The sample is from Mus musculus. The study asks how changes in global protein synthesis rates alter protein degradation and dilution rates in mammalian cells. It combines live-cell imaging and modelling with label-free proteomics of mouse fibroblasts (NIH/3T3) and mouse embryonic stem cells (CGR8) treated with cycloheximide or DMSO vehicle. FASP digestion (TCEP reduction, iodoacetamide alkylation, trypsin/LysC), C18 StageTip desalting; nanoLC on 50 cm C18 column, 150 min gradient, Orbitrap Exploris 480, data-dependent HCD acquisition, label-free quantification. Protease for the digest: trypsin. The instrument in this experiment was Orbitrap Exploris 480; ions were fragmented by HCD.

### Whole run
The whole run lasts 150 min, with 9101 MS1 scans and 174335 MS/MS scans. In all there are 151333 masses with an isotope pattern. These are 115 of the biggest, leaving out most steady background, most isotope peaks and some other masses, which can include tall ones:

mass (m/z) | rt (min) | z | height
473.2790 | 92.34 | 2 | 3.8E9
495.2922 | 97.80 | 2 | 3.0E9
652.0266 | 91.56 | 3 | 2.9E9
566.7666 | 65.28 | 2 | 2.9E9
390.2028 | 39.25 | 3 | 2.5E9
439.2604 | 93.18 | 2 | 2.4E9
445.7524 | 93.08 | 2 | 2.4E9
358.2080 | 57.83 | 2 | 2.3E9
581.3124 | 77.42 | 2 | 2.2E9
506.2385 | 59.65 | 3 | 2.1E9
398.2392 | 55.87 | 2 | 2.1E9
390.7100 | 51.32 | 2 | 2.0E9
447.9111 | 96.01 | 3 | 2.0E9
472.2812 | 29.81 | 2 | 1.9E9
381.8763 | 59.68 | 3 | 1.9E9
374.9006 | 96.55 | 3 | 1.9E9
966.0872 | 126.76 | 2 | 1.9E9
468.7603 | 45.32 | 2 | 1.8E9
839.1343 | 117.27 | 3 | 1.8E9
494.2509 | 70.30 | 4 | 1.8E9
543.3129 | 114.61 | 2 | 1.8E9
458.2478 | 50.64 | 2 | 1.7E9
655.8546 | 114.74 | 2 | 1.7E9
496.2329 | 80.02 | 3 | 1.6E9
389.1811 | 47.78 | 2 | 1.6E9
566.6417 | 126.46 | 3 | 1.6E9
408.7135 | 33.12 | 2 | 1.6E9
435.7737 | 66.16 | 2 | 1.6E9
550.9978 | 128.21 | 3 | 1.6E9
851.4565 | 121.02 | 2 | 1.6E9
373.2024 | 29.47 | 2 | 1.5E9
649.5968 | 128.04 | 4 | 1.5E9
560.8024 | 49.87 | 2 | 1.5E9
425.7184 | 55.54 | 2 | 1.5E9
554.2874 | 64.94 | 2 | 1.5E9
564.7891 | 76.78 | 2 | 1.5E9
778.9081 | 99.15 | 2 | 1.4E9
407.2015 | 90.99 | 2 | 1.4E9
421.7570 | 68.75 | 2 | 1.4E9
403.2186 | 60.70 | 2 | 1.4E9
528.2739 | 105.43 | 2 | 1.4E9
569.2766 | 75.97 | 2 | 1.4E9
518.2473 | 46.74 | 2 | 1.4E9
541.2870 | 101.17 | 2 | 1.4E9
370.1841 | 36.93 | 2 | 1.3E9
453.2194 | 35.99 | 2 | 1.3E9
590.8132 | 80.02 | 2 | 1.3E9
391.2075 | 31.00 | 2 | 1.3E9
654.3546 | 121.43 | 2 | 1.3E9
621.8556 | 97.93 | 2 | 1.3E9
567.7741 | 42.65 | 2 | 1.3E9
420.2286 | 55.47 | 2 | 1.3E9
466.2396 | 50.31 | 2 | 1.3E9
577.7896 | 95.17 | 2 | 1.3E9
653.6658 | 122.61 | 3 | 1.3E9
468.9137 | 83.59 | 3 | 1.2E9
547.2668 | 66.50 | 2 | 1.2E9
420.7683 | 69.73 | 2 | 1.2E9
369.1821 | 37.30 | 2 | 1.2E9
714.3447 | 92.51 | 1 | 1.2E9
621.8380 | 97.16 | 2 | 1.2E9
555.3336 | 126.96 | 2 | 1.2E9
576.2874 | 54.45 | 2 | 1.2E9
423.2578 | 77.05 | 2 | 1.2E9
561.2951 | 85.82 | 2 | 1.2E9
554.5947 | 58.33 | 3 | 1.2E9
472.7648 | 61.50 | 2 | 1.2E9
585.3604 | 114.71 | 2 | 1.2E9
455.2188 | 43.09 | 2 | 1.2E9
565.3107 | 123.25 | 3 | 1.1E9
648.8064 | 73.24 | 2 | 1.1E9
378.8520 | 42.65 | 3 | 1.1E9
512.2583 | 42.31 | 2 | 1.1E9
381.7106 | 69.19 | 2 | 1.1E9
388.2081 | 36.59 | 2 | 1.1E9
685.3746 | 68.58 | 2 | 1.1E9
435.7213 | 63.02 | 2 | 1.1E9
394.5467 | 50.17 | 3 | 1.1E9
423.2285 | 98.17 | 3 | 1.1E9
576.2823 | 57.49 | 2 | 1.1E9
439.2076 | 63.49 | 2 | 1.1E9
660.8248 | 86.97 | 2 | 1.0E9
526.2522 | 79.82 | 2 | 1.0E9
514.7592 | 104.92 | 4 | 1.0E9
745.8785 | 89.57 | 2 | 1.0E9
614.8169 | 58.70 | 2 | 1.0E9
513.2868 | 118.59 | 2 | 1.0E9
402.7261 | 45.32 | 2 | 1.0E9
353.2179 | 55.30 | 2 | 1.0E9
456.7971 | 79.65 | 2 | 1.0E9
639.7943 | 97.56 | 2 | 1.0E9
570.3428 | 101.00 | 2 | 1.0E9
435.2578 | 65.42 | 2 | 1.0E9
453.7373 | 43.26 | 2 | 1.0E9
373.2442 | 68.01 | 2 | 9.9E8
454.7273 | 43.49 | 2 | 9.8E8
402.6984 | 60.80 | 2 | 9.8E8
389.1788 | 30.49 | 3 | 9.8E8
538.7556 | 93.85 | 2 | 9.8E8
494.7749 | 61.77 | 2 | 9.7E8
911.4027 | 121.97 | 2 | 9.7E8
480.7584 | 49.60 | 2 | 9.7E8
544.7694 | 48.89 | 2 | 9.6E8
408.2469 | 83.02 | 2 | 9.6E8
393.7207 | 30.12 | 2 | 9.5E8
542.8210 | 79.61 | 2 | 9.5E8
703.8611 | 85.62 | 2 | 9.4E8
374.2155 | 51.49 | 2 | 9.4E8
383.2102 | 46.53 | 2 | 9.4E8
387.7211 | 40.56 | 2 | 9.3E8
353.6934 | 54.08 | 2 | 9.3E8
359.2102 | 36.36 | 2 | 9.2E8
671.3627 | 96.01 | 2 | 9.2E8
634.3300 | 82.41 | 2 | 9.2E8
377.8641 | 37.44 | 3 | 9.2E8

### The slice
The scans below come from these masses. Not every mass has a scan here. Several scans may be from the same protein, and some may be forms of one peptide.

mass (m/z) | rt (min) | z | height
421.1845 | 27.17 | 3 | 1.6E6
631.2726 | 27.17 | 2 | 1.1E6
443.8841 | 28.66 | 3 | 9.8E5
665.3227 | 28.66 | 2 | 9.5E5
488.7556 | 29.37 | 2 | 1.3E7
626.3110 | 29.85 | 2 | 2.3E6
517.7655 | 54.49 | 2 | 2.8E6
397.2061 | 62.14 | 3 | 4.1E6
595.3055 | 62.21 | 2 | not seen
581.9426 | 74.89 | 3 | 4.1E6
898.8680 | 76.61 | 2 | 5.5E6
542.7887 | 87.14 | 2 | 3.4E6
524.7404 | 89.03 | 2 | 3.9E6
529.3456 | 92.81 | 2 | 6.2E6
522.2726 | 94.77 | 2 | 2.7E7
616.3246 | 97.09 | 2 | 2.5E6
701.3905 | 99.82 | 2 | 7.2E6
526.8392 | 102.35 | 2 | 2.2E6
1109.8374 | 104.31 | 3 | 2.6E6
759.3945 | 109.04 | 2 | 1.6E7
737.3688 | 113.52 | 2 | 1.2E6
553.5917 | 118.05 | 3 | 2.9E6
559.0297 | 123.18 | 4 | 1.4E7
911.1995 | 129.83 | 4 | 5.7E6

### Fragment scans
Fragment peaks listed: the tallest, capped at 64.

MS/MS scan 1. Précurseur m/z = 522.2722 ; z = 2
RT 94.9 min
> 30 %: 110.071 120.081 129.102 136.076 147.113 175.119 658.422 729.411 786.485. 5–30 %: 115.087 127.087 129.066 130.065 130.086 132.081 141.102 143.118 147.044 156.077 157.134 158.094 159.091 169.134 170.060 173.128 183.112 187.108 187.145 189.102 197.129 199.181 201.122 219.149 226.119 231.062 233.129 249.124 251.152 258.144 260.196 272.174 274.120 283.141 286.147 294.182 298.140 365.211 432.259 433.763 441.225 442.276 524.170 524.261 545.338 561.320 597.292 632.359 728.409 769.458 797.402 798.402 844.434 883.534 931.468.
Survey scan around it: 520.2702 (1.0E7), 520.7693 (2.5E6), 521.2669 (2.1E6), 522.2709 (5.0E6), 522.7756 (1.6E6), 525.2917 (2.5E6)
Possible peptides: unknown

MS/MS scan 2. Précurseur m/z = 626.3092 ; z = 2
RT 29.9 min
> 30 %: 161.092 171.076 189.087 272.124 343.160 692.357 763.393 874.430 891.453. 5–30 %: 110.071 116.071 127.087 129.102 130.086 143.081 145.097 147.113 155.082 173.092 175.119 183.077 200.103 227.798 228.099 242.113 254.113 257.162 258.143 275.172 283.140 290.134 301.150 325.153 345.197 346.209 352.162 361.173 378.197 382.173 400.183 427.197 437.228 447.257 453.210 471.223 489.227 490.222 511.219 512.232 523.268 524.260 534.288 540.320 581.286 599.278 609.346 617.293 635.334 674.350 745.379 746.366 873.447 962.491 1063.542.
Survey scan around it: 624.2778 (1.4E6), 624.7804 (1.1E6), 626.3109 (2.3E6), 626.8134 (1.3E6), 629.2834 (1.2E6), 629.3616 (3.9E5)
Possible peptides:
  TSTAQAGTSTAQK (prob. 99%)
Protein: Interferon-activable protein 204 (Ifi204, P0DOV2) (or a close relative)
Assignments:
129.102 → y_1-H2O
130.086 → y_1-NH3
145.097 → int TA-CO
147.113 → y_1
155.082 → int TA-H2O
161.092 → a_2
171.076 → b_2-H2O
173.092 → int TA
189.087 → b_2
200.103 → int AQ
257.162 → y_2-H2O
258.143 → y_2-NH3
272.124 → b_3-H2O
275.172 → y_2
283.140 → int TAQ-H2O
290.134 → b_3
301.150 → int TAQ
343.160 → b_4-H2O
346.209 → y_3
361.173 → b_4
437.228 → y_9-H2O^2+
447.257 → y_4
471.223 → b_5-H2O
489.227 → b_5
523.268 → y_11-H2O^2+
534.288 → y_5
599.278 → b_7-H2O
617.293 → b_7
635.334 → y_6
674.350 → y_7-H2O
692.357 → y_7
745.379 → y_8-H2O
746.366 → y_8-NH3
763.393 → y_8
873.447 → y_9-H2O
874.430 → y_9-NH3
891.453 → y_9
962.491 → y_10
1063.542 → y_11

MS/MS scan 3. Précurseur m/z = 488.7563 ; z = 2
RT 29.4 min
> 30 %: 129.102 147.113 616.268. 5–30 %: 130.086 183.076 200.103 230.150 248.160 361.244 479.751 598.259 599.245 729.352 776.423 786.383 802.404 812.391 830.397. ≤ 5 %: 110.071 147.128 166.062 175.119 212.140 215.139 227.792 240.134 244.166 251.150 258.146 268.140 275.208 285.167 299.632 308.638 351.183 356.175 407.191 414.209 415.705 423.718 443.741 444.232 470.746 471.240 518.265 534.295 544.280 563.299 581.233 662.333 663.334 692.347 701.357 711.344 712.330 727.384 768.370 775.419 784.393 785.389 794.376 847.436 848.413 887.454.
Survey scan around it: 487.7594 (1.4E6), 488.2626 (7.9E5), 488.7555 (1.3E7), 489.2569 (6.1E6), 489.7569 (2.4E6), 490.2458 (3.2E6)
Possible peptides:
  QRESDITK (prob. 99%)
Protein: T-complex protein 1 subunit alpha (Tcp1, P11983)
Assignments:
129.102 → y_1-H2O
130.086 → y_1-NH3
147.113 → y_1
215.139 → int IT
230.150 → y_2-H2O
248.160 → y_2
268.140 → b_2-NH3
285.167 → b_2
299.632 → b_5-H2O^2+
308.638 → b_5^2+
356.175 → b_6-H2O^2+
361.244 → y_3
407.191 → b_7-NH3^2+
414.209 → b_3
415.705 → b_7^2+
479.751 → precursor-H2O^2+
563.299 → y_5
598.259 → b_5-H2O
599.245 → b_5-NH3
616.268 → b_5
692.347 → y_6
701.357 → a_6
711.344 → b_6-H2O
712.330 → b_6-NH3
729.352 → b_6
802.404 → a_7
812.391 → b_7-H2O
830.397 → b_7

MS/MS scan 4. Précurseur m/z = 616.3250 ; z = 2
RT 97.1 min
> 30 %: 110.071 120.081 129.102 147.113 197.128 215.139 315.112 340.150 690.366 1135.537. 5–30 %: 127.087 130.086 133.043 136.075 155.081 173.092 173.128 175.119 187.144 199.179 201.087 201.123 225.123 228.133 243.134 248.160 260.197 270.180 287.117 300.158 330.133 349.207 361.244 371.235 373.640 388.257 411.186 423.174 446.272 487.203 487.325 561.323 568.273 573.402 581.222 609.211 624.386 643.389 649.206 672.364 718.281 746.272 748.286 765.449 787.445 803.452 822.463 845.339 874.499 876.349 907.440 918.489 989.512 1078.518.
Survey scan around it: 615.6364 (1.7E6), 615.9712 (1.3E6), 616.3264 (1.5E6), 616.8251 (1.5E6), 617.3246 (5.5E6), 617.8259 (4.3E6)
Possible peptides:
  ELDAIEAELTK (prob. 99%)
Protein: HAUS augmin-like complex subunit 1 (Haus1, Q8BHX1)
Assignments:
129.102 → y_1-H2O
130.086 → y_1-NH3
147.113 → y_1
215.139 → a_2
225.123 → b_2-H2O
243.134 → b_2
248.160 → y_2
300.158 → int LDA
340.150 → b_3-H2O
361.244 → y_3
411.186 → b_4-H2O
561.323 → y_5
690.366 → y_6
803.452 → y_7
989.512 → y_9

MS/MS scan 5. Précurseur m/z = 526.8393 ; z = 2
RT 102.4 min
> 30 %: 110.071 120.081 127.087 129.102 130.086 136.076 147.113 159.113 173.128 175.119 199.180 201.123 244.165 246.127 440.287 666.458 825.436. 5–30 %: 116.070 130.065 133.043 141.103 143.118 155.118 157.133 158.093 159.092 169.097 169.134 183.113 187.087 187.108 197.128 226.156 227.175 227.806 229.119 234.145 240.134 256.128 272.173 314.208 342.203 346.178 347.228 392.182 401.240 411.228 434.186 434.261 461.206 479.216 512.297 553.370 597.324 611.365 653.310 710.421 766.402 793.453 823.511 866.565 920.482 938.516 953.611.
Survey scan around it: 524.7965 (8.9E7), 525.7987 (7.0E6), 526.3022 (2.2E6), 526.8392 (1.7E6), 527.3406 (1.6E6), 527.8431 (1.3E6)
Possible peptides:
  VSSLLLPVPK (prob. 99%)
Protein: RNA polymerase II-associated protein 1 (Rpap1, Q80TE0)
Assignments:
129.102 → y_1-H2O
130.086 → y_1-NH3
147.113 → y_1
159.113 → a_2
169.097 → b_2-H2O
187.108 → b_2
226.156 → y_2-H2O
244.165 → y_2
256.128 → b_3-H2O
314.208 → int SLL
401.240 → int SSLL
440.287 → y_4
553.370 → y_5
666.458 → y_6
866.565 → y_8
953.611 → y_9

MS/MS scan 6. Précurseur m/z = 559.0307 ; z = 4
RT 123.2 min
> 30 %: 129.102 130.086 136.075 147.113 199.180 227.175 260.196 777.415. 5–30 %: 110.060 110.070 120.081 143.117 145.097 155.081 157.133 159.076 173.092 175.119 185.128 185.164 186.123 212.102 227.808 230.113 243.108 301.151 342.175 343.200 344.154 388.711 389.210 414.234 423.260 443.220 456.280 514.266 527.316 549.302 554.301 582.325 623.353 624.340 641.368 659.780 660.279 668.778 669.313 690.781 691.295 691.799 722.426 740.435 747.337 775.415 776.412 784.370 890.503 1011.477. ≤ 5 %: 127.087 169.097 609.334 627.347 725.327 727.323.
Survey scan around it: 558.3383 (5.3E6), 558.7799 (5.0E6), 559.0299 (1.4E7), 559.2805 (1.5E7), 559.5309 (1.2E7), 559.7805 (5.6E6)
Possible peptides:
  ILATGANVILTTGGIDDM(ox)YLK plus a calcium ion in place of two protons (+37.947 Da), site not determined (prob. 40%)
Protein: T-complex protein 1 subunit alpha (Tcp1, P11983), if the peptide is right
Assignments:
129.102 → y_1-H2O
130.086 → y_1-NH3
136.075 → imm Y
145.097 → int AT-CO
147.113 → y_1
155.081 → int AT-H2O
157.133 → int LA-CO
159.076 → int TG
173.092 → int AT
185.128 → int LA
199.180 → a_2
212.102 → int ATG-H2O
227.175 → b_2
230.113 → int ATG
243.108 → int GAN
260.196 → y_2
301.151 → int ATGA
342.175 → int GANV
343.200 → int LATG
344.154 → int TGAN
423.260 → y_3
456.280 → b_5
527.316 → b_6
623.353 → b_7-H2O
624.340 → b_7-NH3
641.368 → b_7
722.426 → b_8-H2O
740.435 → b_8
747.337 → y_13^2+

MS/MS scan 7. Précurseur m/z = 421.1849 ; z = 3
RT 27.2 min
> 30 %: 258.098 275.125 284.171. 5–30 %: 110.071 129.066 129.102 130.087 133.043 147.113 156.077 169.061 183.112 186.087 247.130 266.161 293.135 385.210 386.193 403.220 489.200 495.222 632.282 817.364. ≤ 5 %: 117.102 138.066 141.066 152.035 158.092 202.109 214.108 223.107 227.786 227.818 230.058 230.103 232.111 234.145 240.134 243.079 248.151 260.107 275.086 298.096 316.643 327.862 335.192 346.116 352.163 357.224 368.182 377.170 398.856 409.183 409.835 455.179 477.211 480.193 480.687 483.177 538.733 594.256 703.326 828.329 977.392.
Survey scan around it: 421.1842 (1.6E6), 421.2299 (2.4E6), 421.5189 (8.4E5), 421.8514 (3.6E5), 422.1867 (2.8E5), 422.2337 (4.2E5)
Possible peptides:
  GQVC(cam)NAHC(cam)TSK (prob. 99%)
Protein: Optic atrophy 3 protein homolog (Opa3, Q505D7)
Assignments:
110.071 → imm H
129.102 → y_1-H2O
130.087 → y_1-NH3
133.043 → imm C(cam)
147.113 → y_1
158.092 → a_2
169.061 → b_2-NH3
186.087 → b_2
234.145 → y_2
316.643 → y_5^2+
335.192 → y_3
346.116 → int C(cam)NA
352.163 → y_6^2+
409.183 → y_7^2+
455.179 → b_8-H2O^2+
477.211 → y_4-H2O
480.193 → y_8-H2O^2+
480.687 → y_8-NH3^2+
483.177 → int C(cam)NAH
489.200 → y_8^2+
495.222 → y_4
538.733 → y_9^2+
594.256 → y_10-NH3^2+
632.282 → y_5
817.364 → y_7
977.392 → y_8

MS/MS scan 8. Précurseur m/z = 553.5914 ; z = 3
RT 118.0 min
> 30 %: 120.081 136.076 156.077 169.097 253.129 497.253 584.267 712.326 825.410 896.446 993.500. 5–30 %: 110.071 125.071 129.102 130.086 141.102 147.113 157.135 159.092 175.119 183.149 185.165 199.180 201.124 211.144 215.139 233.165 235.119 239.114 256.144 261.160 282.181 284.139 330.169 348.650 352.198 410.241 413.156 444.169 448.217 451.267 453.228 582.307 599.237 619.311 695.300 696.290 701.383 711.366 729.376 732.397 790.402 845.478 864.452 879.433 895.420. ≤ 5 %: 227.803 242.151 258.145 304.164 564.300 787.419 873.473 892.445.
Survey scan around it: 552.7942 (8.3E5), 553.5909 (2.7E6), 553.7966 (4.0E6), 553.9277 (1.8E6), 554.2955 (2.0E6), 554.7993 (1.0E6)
Possible peptides:
  HTLVMFYAPWC(cam)PH (prob. 99%)
Protein: Protein disulfide-isomerase A5 (Pdia5, Q921X9)
Assignments:
110.071 → imm H
120.081 → imm F
136.076 → imm Y
156.077 → y_1
159.092 → imm W
235.119 → y_2-H2O
239.114 → b_2
253.129 → y_2
348.650 → y_5^2+
352.198 → b_3
413.156 → y_3
444.169 → int PWC(cam)
451.267 → b_4
564.300 → b_5-H2O
582.307 → b_5
599.237 → y_4
696.290 → y_5
701.383 → a_6
711.366 → b_6-H2O
729.376 → b_6
892.445 → b_7

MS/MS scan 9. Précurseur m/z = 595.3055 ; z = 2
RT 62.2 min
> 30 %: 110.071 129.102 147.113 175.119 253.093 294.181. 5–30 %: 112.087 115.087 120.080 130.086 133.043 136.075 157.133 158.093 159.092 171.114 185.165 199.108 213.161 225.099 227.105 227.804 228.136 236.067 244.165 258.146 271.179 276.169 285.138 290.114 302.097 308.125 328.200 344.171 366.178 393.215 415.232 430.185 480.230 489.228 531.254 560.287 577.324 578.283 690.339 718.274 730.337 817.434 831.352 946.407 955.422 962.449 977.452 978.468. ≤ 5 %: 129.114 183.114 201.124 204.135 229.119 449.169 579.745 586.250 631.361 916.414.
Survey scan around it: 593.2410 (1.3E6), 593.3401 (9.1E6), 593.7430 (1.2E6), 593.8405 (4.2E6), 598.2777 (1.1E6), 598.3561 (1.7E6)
Possible peptides:
  LVC(cam)GEHSFIK (prob. 90%)
Protein: Interferon-activable protein 204 (Ifi204, P0DOV2)
Assignments:
110.071 → imm H
120.080 → imm F
129.102 → y_1-H2O
130.086 → y_1-NH3
133.043 → imm C(cam)
147.113 → y_1
185.165 → a_2
213.161 → b_2
480.230 → y_8-H2O^2+
489.228 → y_8^2+
631.361 → y_5
817.434 → y_7
977.452 → y_8

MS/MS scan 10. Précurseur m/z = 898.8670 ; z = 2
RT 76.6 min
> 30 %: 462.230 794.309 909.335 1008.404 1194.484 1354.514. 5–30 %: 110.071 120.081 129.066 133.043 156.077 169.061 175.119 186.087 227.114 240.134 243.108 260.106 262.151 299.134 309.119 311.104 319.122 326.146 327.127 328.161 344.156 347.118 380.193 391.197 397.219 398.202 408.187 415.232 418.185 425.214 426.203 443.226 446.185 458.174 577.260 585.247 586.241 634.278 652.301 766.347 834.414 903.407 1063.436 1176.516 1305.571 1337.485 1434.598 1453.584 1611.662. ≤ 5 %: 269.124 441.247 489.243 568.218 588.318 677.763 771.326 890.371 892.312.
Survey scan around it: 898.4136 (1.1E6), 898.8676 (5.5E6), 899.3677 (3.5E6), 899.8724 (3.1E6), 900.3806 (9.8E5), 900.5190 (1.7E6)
Possible peptides:
  GQGTVC(cam)WVDC(cam)GDAESR (prob. 99%)
Protein: Protein disulfide-isomerase A5 (Pdia5, Q921X9)
Assignments:
133.043 → imm C(cam)
169.061 → b_2-NH3
175.119 → y_1
186.087 → b_2
243.108 → b_3
260.106 → int VC(cam)
262.151 → y_2
319.122 → int C(cam)W-CO
326.146 → b_4-H2O
327.127 → b_4-NH3
344.156 → b_4
347.118 → int C(cam)W
391.197 → y_3
415.232 → a_5
425.214 → b_5-H2O
426.203 → b_5-NH3
443.226 → b_5
446.185 → int VC(cam)W
462.230 → y_4
577.260 → y_5
585.247 → b_6-H2O
634.278 → y_6
677.763 → y_11^2+
771.326 → b_7-H2O
794.309 → y_7
892.312 → y_8-NH3
909.335 → y_8
1008.404 → y_9
1194.484 → y_10
1337.485 → y_11-NH3
1354.514 → y_11
1453.584 → y_12
1611.662 → y_14

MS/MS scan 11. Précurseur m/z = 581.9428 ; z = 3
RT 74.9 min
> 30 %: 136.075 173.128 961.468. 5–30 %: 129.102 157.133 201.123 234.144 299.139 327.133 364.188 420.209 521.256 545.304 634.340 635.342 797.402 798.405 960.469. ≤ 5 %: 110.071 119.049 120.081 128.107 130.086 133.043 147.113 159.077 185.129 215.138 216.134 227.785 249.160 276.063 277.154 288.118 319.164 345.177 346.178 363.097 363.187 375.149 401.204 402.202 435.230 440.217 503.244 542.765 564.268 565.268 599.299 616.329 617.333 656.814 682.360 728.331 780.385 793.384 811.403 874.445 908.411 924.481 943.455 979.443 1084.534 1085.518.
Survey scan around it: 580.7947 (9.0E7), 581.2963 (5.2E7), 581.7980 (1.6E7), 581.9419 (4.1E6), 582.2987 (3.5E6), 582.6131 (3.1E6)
Possible peptides:
  LASC(cam)DIC(cam)LEHPSVSR (prob. 90%)
Protein: Solute carrier family 4 (anion exchanger), member 1, adaptor protein (Slc4a1ap, E9PX68)
Assignments:
110.071 → imm H
133.043 → imm C(cam)
157.133 → a_2
185.129 → b_2
542.765 → y_9^2+
545.304 → y_5
599.299 → y_10^2+
656.814 → y_11^2+
682.360 → y_6
728.331 → y_12-NH3^2+
793.384 → y_7-H2O
811.403 → y_7
924.481 → y_8
1084.534 → y_9
Probably mixed in: SIYYITGESK (2+, m/z 580.79): y_1 147.113, b_2 201.123, y_2 234.144, y_3 363.187, b_3 364.188, y_4 420.209, y_5 521.256, y_6 634.340, y_7 797.402, b_7 798.405, y_8 960.469

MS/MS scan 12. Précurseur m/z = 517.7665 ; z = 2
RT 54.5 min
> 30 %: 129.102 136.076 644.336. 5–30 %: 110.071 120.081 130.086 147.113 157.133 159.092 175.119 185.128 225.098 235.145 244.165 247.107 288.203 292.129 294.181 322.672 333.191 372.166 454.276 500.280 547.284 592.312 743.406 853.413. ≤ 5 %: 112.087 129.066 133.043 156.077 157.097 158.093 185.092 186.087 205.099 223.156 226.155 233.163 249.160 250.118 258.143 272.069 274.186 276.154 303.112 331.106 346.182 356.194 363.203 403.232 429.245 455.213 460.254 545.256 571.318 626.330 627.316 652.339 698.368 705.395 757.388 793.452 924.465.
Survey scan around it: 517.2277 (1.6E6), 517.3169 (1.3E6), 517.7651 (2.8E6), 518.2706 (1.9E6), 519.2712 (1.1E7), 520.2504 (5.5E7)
Possible peptides:
  GAYVPSSPTR (prob. 99%)
Protein: WD repeat domain phosphoinositide-interacting protein 2 (Wipi2, Q80W47)
Assignments:
112.087 → imm R-NH3
129.066 → b_2
136.076 → imm Y
157.097 → int PS-CO
158.093 → y_1-NH3
175.119 → y_1
185.092 → int PS
292.129 → b_3
322.672 → y_6^2+
356.194 → y_3-NH3
363.203 → y_7-H2O^2+
460.254 → y_4
547.284 → y_5
626.330 → y_6-H2O
627.316 → y_6-NH3
644.336 → y_6
743.406 → y_7

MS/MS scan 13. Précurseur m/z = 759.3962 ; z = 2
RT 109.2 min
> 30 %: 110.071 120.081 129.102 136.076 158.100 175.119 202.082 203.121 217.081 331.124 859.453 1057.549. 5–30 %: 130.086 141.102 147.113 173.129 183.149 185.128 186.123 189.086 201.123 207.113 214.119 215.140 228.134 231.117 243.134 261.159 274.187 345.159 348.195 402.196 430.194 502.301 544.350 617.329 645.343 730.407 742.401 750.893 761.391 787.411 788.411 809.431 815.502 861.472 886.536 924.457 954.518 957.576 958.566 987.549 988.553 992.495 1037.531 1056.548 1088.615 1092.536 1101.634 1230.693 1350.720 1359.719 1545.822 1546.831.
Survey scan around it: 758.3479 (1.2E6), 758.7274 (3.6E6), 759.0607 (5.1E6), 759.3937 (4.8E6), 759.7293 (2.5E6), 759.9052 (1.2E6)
Possible peptides:
  SQ(deam)NVMAAASIANIVK (prob. 90%)
Protein: T-complex protein 1 subunit alpha (Tcp1, P11983)
Assignments:
129.102 → y_1-H2O
130.086 → y_1-NH3
147.113 → y_1
189.086 → a_2
217.081 → b_2
331.124 → b_3
402.196 → a_4
430.194 → b_4
544.350 → y_5
750.893 → precursor-NH3^2+
815.502 → y_8
886.536 → y_9
957.576 → y_10
1088.615 → y_11

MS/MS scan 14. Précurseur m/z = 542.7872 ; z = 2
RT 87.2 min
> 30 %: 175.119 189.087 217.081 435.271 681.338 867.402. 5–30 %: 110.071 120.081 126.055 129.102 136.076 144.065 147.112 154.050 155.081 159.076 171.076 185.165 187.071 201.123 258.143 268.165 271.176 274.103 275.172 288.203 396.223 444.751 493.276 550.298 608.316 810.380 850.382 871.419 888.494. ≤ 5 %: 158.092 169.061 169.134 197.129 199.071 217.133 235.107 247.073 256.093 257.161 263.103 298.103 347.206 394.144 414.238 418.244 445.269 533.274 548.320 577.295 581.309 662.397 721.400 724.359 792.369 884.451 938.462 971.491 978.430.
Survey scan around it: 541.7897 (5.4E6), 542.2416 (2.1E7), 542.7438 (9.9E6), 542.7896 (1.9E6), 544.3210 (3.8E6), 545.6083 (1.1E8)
Possible peptides:
  ISYLFSQAR (prob. 35%)
Protein: Interferon-activable protein 204 (Ifi204, P0DOV2), if the peptide is right
Assignments:
120.081 → imm F
136.076 → imm Y
158.092 → y_1-NH3
175.119 → y_1
201.123 → b_2
608.316 → y_5
721.400 → y_6
884.451 → y_7
971.491 → y_8
Probably mixed in: SEGEMDFLR (2+, m/z 542.24): b_2 217.081, b_3 274.103, y_2 288.203, y_3 435.271, y_4 550.298, y_5 681.338, y_6 810.380, y_7 867.402

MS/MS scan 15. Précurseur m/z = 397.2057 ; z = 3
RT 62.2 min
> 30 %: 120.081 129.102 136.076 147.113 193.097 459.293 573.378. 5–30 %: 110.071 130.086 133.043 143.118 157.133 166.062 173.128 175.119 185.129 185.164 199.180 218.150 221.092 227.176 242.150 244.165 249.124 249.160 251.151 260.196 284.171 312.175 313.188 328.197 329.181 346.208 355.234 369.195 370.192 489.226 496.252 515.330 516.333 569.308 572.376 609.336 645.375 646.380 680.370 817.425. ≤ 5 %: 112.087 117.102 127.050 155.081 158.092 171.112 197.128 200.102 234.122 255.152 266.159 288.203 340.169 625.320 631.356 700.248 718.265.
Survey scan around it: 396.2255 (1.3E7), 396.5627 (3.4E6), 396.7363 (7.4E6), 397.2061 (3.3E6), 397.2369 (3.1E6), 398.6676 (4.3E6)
Same neutral mass as scan 9, at another charge and at about the same time. The peaks in common include that scan's y_1, y_5, y_7 and y_8^2+.
Possible peptides:
  LVC(cam)GEHSFIK (prob. 99%)
Protein: Interferon-activable protein 204 (Ifi204, P0DOV2)
Assignments:
110.071 → imm H
120.081 → imm F
129.102 → y_1-H2O
130.086 → y_1-NH3
133.043 → imm C(cam)
147.113 → y_1
185.164 → a_2
260.196 → y_2
489.226 → y_8^2+
631.356 → y_5
817.425 → y_7

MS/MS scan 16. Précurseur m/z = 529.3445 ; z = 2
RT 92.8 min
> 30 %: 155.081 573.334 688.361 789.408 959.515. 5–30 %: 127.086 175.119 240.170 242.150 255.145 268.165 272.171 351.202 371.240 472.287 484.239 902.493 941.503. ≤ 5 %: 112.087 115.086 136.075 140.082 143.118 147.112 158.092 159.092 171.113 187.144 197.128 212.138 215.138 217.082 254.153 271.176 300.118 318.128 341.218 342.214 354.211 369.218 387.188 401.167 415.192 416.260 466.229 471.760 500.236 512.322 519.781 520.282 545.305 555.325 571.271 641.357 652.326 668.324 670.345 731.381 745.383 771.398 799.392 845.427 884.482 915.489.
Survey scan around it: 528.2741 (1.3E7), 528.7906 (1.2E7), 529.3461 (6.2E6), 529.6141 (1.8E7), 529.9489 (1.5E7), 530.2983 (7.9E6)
Possible peptides: no peptide assigned

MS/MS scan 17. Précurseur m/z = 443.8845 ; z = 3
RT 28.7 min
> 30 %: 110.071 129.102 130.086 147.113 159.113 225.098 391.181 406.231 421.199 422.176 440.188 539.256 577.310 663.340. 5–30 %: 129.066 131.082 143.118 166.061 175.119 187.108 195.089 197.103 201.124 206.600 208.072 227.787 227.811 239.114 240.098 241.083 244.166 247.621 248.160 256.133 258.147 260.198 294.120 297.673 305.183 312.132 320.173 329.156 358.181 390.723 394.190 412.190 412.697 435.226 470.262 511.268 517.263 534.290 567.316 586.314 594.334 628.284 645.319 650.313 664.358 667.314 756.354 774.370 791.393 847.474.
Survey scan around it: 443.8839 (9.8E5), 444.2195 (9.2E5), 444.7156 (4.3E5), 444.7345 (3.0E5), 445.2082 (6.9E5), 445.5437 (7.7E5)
Possible peptides:
  SHSQVQEQTGTK (prob. 99%)
Protein: RNA polymerase II-associated protein 1 (Rpap1, Q80TE0)
Assignments:
110.071 → imm H
129.102 → y_1-H2O
130.086 → y_1-NH3
147.113 → y_1
197.103 → a_2
225.098 → b_2
248.160 → y_2
294.120 → b_3-H2O
305.183 → y_3
312.132 → b_3
406.231 → y_4
422.176 → b_4-H2O
440.188 → b_4
517.263 → y_5-NH3
534.290 → y_5
539.256 → b_5
645.319 → y_6-H2O
663.340 → y_6
667.314 → b_6
774.370 → y_7-NH3
791.393 → y_7

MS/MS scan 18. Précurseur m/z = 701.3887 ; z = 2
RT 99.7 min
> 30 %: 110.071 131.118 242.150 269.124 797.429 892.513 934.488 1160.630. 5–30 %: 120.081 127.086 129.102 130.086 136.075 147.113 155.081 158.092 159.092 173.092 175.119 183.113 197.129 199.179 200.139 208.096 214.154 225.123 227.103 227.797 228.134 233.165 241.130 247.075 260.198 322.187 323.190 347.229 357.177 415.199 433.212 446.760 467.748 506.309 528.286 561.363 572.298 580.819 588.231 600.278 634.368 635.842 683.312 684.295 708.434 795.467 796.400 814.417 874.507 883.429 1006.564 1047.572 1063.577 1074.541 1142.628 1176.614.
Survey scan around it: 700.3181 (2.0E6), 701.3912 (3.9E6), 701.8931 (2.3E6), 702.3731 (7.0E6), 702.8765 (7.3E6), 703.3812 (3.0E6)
Possible peptides:
  IQPGNPSFTLSLK (prob. 99%)
Protein: AP-1 complex subunit beta-1 (Ap1b1, O35643)
Assignments:
120.081 → imm F
127.086 → int PG-CO
129.102 → y_1-H2O
130.086 → y_1-NH3
147.113 → y_1
155.081 → int PG
214.154 → a_2
225.123 → b_2-NH3
242.150 → b_2
260.198 → y_2
269.124 → int PGN
347.229 → y_3
446.760 → y_8^2+
561.363 → y_5
580.819 → y_11^2+
600.278 → int PGNPSF
635.842 → y_12-H2O^2+
708.434 → y_6
795.467 → y_7
874.507 → y_8-H2O
892.513 → y_8
1006.564 → y_9
1063.577 → y_10
1142.628 → y_11-H2O
1160.630 → y_11
Probably mixed in: NLELHYQAFLR (2+, m/z 702.37): y_1 175.119, b_2 228.134, b_3 357.177, y_4 506.309, y_5 634.368, y_6 797.429, y_7 934.488, y_8 1047.572, y_9 1176.614

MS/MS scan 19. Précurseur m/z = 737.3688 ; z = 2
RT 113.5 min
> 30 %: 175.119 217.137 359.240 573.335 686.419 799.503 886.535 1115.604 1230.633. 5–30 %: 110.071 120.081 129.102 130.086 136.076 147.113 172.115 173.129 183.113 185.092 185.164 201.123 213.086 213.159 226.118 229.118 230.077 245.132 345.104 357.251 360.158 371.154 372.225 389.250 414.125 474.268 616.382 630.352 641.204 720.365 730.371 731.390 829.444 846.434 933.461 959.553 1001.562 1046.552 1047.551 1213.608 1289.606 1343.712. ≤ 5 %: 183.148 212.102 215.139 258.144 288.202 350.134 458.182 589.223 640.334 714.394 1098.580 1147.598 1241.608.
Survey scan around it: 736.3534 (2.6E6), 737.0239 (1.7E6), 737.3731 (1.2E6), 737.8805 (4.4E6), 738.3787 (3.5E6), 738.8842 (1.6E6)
Possible peptides: no peptide assigned

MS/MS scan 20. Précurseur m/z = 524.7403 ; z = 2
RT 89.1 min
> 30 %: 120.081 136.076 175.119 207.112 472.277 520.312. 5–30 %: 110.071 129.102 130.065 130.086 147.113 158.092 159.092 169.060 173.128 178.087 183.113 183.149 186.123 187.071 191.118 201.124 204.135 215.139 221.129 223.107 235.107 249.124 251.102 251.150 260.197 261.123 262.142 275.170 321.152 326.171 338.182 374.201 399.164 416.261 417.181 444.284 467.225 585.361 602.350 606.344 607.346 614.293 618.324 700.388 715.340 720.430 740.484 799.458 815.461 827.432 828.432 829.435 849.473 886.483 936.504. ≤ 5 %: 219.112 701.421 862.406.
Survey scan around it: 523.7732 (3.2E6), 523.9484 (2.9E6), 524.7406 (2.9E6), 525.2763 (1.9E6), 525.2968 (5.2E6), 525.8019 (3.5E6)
Possible peptides:
  EGFTFEYR (prob. 99%)
Protein: CCR4-NOT transcription complex subunit 3 (Cnot3, Q8K0V4)
Assignments:
120.081 → imm F
136.076 → imm Y
158.092 → y_1-NH3
169.060 → b_2-H2O
175.119 → y_1
187.071 → b_2
321.152 → y_2-NH3
338.182 → y_2
467.225 → y_3
614.293 → y_4
715.340 → y_5
862.406 → y_6
Probably mixed in: YSVDIPLDK (2+, m/z 525.28): y_1 147.113, b_2 251.102, y_4 472.277, y_5 585.361, y_6 700.388, y_7 799.458, y_8 886.483

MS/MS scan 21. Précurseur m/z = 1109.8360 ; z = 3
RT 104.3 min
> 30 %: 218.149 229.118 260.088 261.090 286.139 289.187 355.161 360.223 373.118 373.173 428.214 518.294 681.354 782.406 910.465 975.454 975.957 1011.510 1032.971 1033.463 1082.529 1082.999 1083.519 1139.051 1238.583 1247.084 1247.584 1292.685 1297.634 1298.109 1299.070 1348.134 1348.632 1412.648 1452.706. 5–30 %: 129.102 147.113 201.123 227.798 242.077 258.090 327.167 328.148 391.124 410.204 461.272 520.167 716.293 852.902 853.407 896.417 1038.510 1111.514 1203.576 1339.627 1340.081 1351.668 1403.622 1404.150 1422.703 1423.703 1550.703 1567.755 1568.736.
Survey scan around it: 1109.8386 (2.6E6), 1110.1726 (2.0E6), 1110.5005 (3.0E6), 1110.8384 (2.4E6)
Possible peptides:
  LDGSMETTSEIVDSASHDC(cam)PLATQTYGTAAAK (prob. 99%)
Protein: WD repeat domain phosphoinositide-interacting protein 2 (Wipi2, Q80W47)
Assignments:
129.102 → y_1-H2O
147.113 → y_1
201.123 → a_2
218.149 → y_2
229.118 → b_2
242.077 → int DGS-H2O
258.090 → int C(cam)P
260.088 → int DGS
261.090 → int ME
286.139 → b_3
289.187 → y_3
355.161 → b_4-H2O
360.223 → y_4
373.118 → int DC(cam)P
373.173 → b_4
461.272 → y_5
518.294 → y_6
681.354 → y_7
716.293 → b_7-H2O
782.406 → y_8
852.902 → y_16^2+
853.407 → y_16^2+ isotope
896.417 → y_17^2+
910.465 → y_9
975.454 → y_19^2+
975.957 → y_19^2+ isotope
1011.510 → y_10
1032.971 → y_20^2+
1033.463 → y_20^2+ isotope
1139.051 → y_22^2+
1203.576 → y_23^2+
1238.583 → y_24-NH3^2+
1247.084 → y_24^2+
1247.584 → y_24^2+ isotope
1292.685 → y_13
1339.627 → y_26-NH3^2+
1348.134 → y_26^2+
1348.632 → y_26^2+ isotope
1404.150 → y_27-NH3^2+
1412.648 → y_27^2+
1452.706 → y_14
1550.703 → y_15-NH3
1567.755 → y_15

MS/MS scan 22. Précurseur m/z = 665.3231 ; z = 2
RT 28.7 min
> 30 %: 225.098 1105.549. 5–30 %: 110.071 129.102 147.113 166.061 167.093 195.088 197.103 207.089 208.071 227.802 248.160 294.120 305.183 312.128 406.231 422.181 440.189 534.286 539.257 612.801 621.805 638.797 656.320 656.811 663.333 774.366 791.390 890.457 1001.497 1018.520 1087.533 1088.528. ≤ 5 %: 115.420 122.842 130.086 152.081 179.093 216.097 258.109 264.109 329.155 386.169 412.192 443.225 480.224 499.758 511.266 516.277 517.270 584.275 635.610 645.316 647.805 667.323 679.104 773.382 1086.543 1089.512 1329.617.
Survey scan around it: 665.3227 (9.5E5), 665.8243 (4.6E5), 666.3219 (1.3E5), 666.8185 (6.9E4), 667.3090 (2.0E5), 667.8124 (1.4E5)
The same neutral mass as scan 17, at another charge and at about the same time. Recurring here: scan 17's b_6, y_1, y_2, y_3, y_4, y_5, y_6 and y_7.
Possible peptides:
  SHSQVQEQTGTK (prob. 99%)
Protein: RNA polymerase II-associated protein 1 (Rpap1, Q80TE0)
Assignments:
110.071 → imm H
129.102 → y_1-H2O
130.086 → y_1-NH3
147.113 → y_1
197.103 → a_2
207.089 → b_2-H2O
216.097 → int SQ
225.098 → b_2
248.160 → y_2
258.109 → int QE
294.120 → b_3-H2O
305.183 → y_3
312.128 → b_3
386.169 → int QEQ
406.231 → y_4
412.192 → a_4
422.181 → b_4-H2O
440.189 → b_4
443.225 → int SQVQ
511.266 → a_5
516.277 → y_5-H2O
517.270 → y_5-NH3
534.286 → y_5
539.257 → b_5
612.801 → y_11-H2O^2+
621.805 → y_11^2+
645.316 → y_6-H2O
656.320 → precursor-H2O^2+
656.811 → precursor-NH3^2+
663.333 → y_6
667.323 → b_6
773.382 → y_7-H2O
774.366 → y_7-NH3
791.390 → y_7
890.457 → y_8
1001.497 → y_9-NH3
1018.520 → y_9
1087.533 → y_10-H2O
1088.528 → y_10-NH3
1105.549 → y_10

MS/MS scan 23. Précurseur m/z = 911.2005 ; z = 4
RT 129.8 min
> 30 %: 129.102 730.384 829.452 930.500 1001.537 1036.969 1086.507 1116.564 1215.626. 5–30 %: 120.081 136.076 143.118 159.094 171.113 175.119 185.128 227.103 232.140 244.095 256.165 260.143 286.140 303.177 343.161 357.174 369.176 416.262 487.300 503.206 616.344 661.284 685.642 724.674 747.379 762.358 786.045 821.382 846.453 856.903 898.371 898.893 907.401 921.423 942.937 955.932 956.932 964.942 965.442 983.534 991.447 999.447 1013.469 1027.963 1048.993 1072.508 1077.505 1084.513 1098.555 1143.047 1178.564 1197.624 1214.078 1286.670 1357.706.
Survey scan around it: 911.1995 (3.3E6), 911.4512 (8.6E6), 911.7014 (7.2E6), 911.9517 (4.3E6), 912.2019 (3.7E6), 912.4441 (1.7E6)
Possible peptides:
  MKPEFESAAEVLHGDAESSGVLAAVDATVNEALAGR (prob. 98%)
Protein: Protein disulfide-isomerase A5 (Pdia5, Q921X9)
Assignments:
120.081 → imm F
143.118 → int AV-CO
171.113 → int AV
175.119 → y_1
185.128 → int LA
227.103 → int PE
232.140 → y_2
244.095 → int NE
256.165 → int LAA
260.143 → b_2
286.140 → int AVD
303.177 → y_3
343.161 → int VNE
357.174 → int AAVD
416.262 → y_4
487.300 → y_5
616.344 → y_6
661.284 → int PEFESA
724.674 → b_21^3+
730.384 → y_7
786.045 → b_23^3+
821.382 → b_15^2+
829.452 → y_8
856.903 → b_16^2+
921.423 → b_17^2+
930.500 → y_9
955.932 → b_18-H2O^2+
964.942 → b_18^2+
965.442 → b_18^2+ isotope
983.534 → y_10-H2O
991.447 → b_9
999.447 → b_19-H2O^2+
1001.537 → y_10
1027.963 → b_20-H2O^2+
1036.969 → b_20^2+
1086.507 → b_21^2+
1098.555 → y_11-H2O
1116.564 → y_11
1143.047 → b_22^2+
1178.564 → b_23^2+
1197.624 → y_12-H2O
1214.078 → b_24^2+
1215.626 → y_12
1286.670 → y_13
1357.706 → y_14

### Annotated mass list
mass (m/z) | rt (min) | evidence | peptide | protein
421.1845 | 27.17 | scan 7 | GQVC(cam)NAHC(cam)TSK | Opa3
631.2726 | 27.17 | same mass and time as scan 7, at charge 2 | GQVC(cam)NAHC(cam)TSK | Opa3
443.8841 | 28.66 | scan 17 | SHSQVQEQTGTK | Rpap1
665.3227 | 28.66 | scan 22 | SHSQVQEQTGTK | Rpap1
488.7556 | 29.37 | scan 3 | QRESDITK | Tcp1
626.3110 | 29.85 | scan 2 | TSTAQAGTSTAQK | Ifi204 (or a close relative)
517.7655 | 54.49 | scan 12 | GAYVPSSPTR | Wipi2
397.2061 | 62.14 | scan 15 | LVC(cam)GEHSFIK | Ifi204
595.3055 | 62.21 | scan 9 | LVC(cam)GEHSFIK | Ifi204
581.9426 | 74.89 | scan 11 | LASC(cam)DIC(cam)LEHPSVSR | Slc4a1ap
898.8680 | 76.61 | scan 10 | GQGTVC(cam)WVDC(cam)GDAESR | Pdia5
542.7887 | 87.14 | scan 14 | ISYLFSQAR (only a guess) | Ifi204, if the peptide is right
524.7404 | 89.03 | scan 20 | EGFTFEYR | Cnot3
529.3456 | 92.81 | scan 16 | unknown | -
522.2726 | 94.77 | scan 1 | unknown | -
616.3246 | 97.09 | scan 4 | ELDAIEAELTK | Haus1
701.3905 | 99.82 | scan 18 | IQPGNPSFTLSLK | Ap1b1
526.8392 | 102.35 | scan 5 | VSSLLLPVPK | Rpap1
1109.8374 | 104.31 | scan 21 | LDGSMETTSEIVDSASHDC(cam)PLATQTYGTAAAK | Wipi2
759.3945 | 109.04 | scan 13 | SQ(deam)NVMAAASIANIVK | Tcp1
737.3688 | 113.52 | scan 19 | unknown | -
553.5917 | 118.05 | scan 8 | HTLVMFYAPWC(cam)PH | Pdia5
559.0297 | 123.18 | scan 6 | ILATGANVILTTGGIDDM(ox)YLK plus a calcium ion in place of two protons (+37.947 Da), site not determined (only a guess) | Tcp1, if the peptide is right
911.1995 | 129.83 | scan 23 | MKPEFESAAEVLHGDAESSGVLAAVDATVNEALAGR | Pdia5

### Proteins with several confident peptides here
- Scans 2, 9 and 15: 2 peptides of Interferon-activable protein 204 (Ifi204, P0DOV2). These scans cover residues 143-155 and 402-411 of its 619 residues. 1 of the peptides could also come from a close relative. Scan 14 may belong here too.
- Scans 3 and 13: 2 peptides of T-complex protein 1 subunit alpha (Tcp1, P11983). These scans cover residues 19-33 and 265-272 of its 556 residues. Scan 6 may belong here too.
- Scans 5, 17 and 22: 2 peptides of RNA polymerase II-associated protein 1 (Rpap1, Q80TE0). These scans cover residues 264-275 and 1100-1109 of its 1409 residues.
- Scans 8, 10 and 23: 3 peptides of Protein disulfide-isomerase A5 (Pdia5, Q921X9). These scans cover residues 74-89, 309-344 and 414-426 of its 517 residues.
- Scans 12 and 21: 2 peptides of WD repeat domain phosphoinositide-interacting protein 2 (Wipi2, Q80W47). These scans cover residues 357-398 of its 445 residues.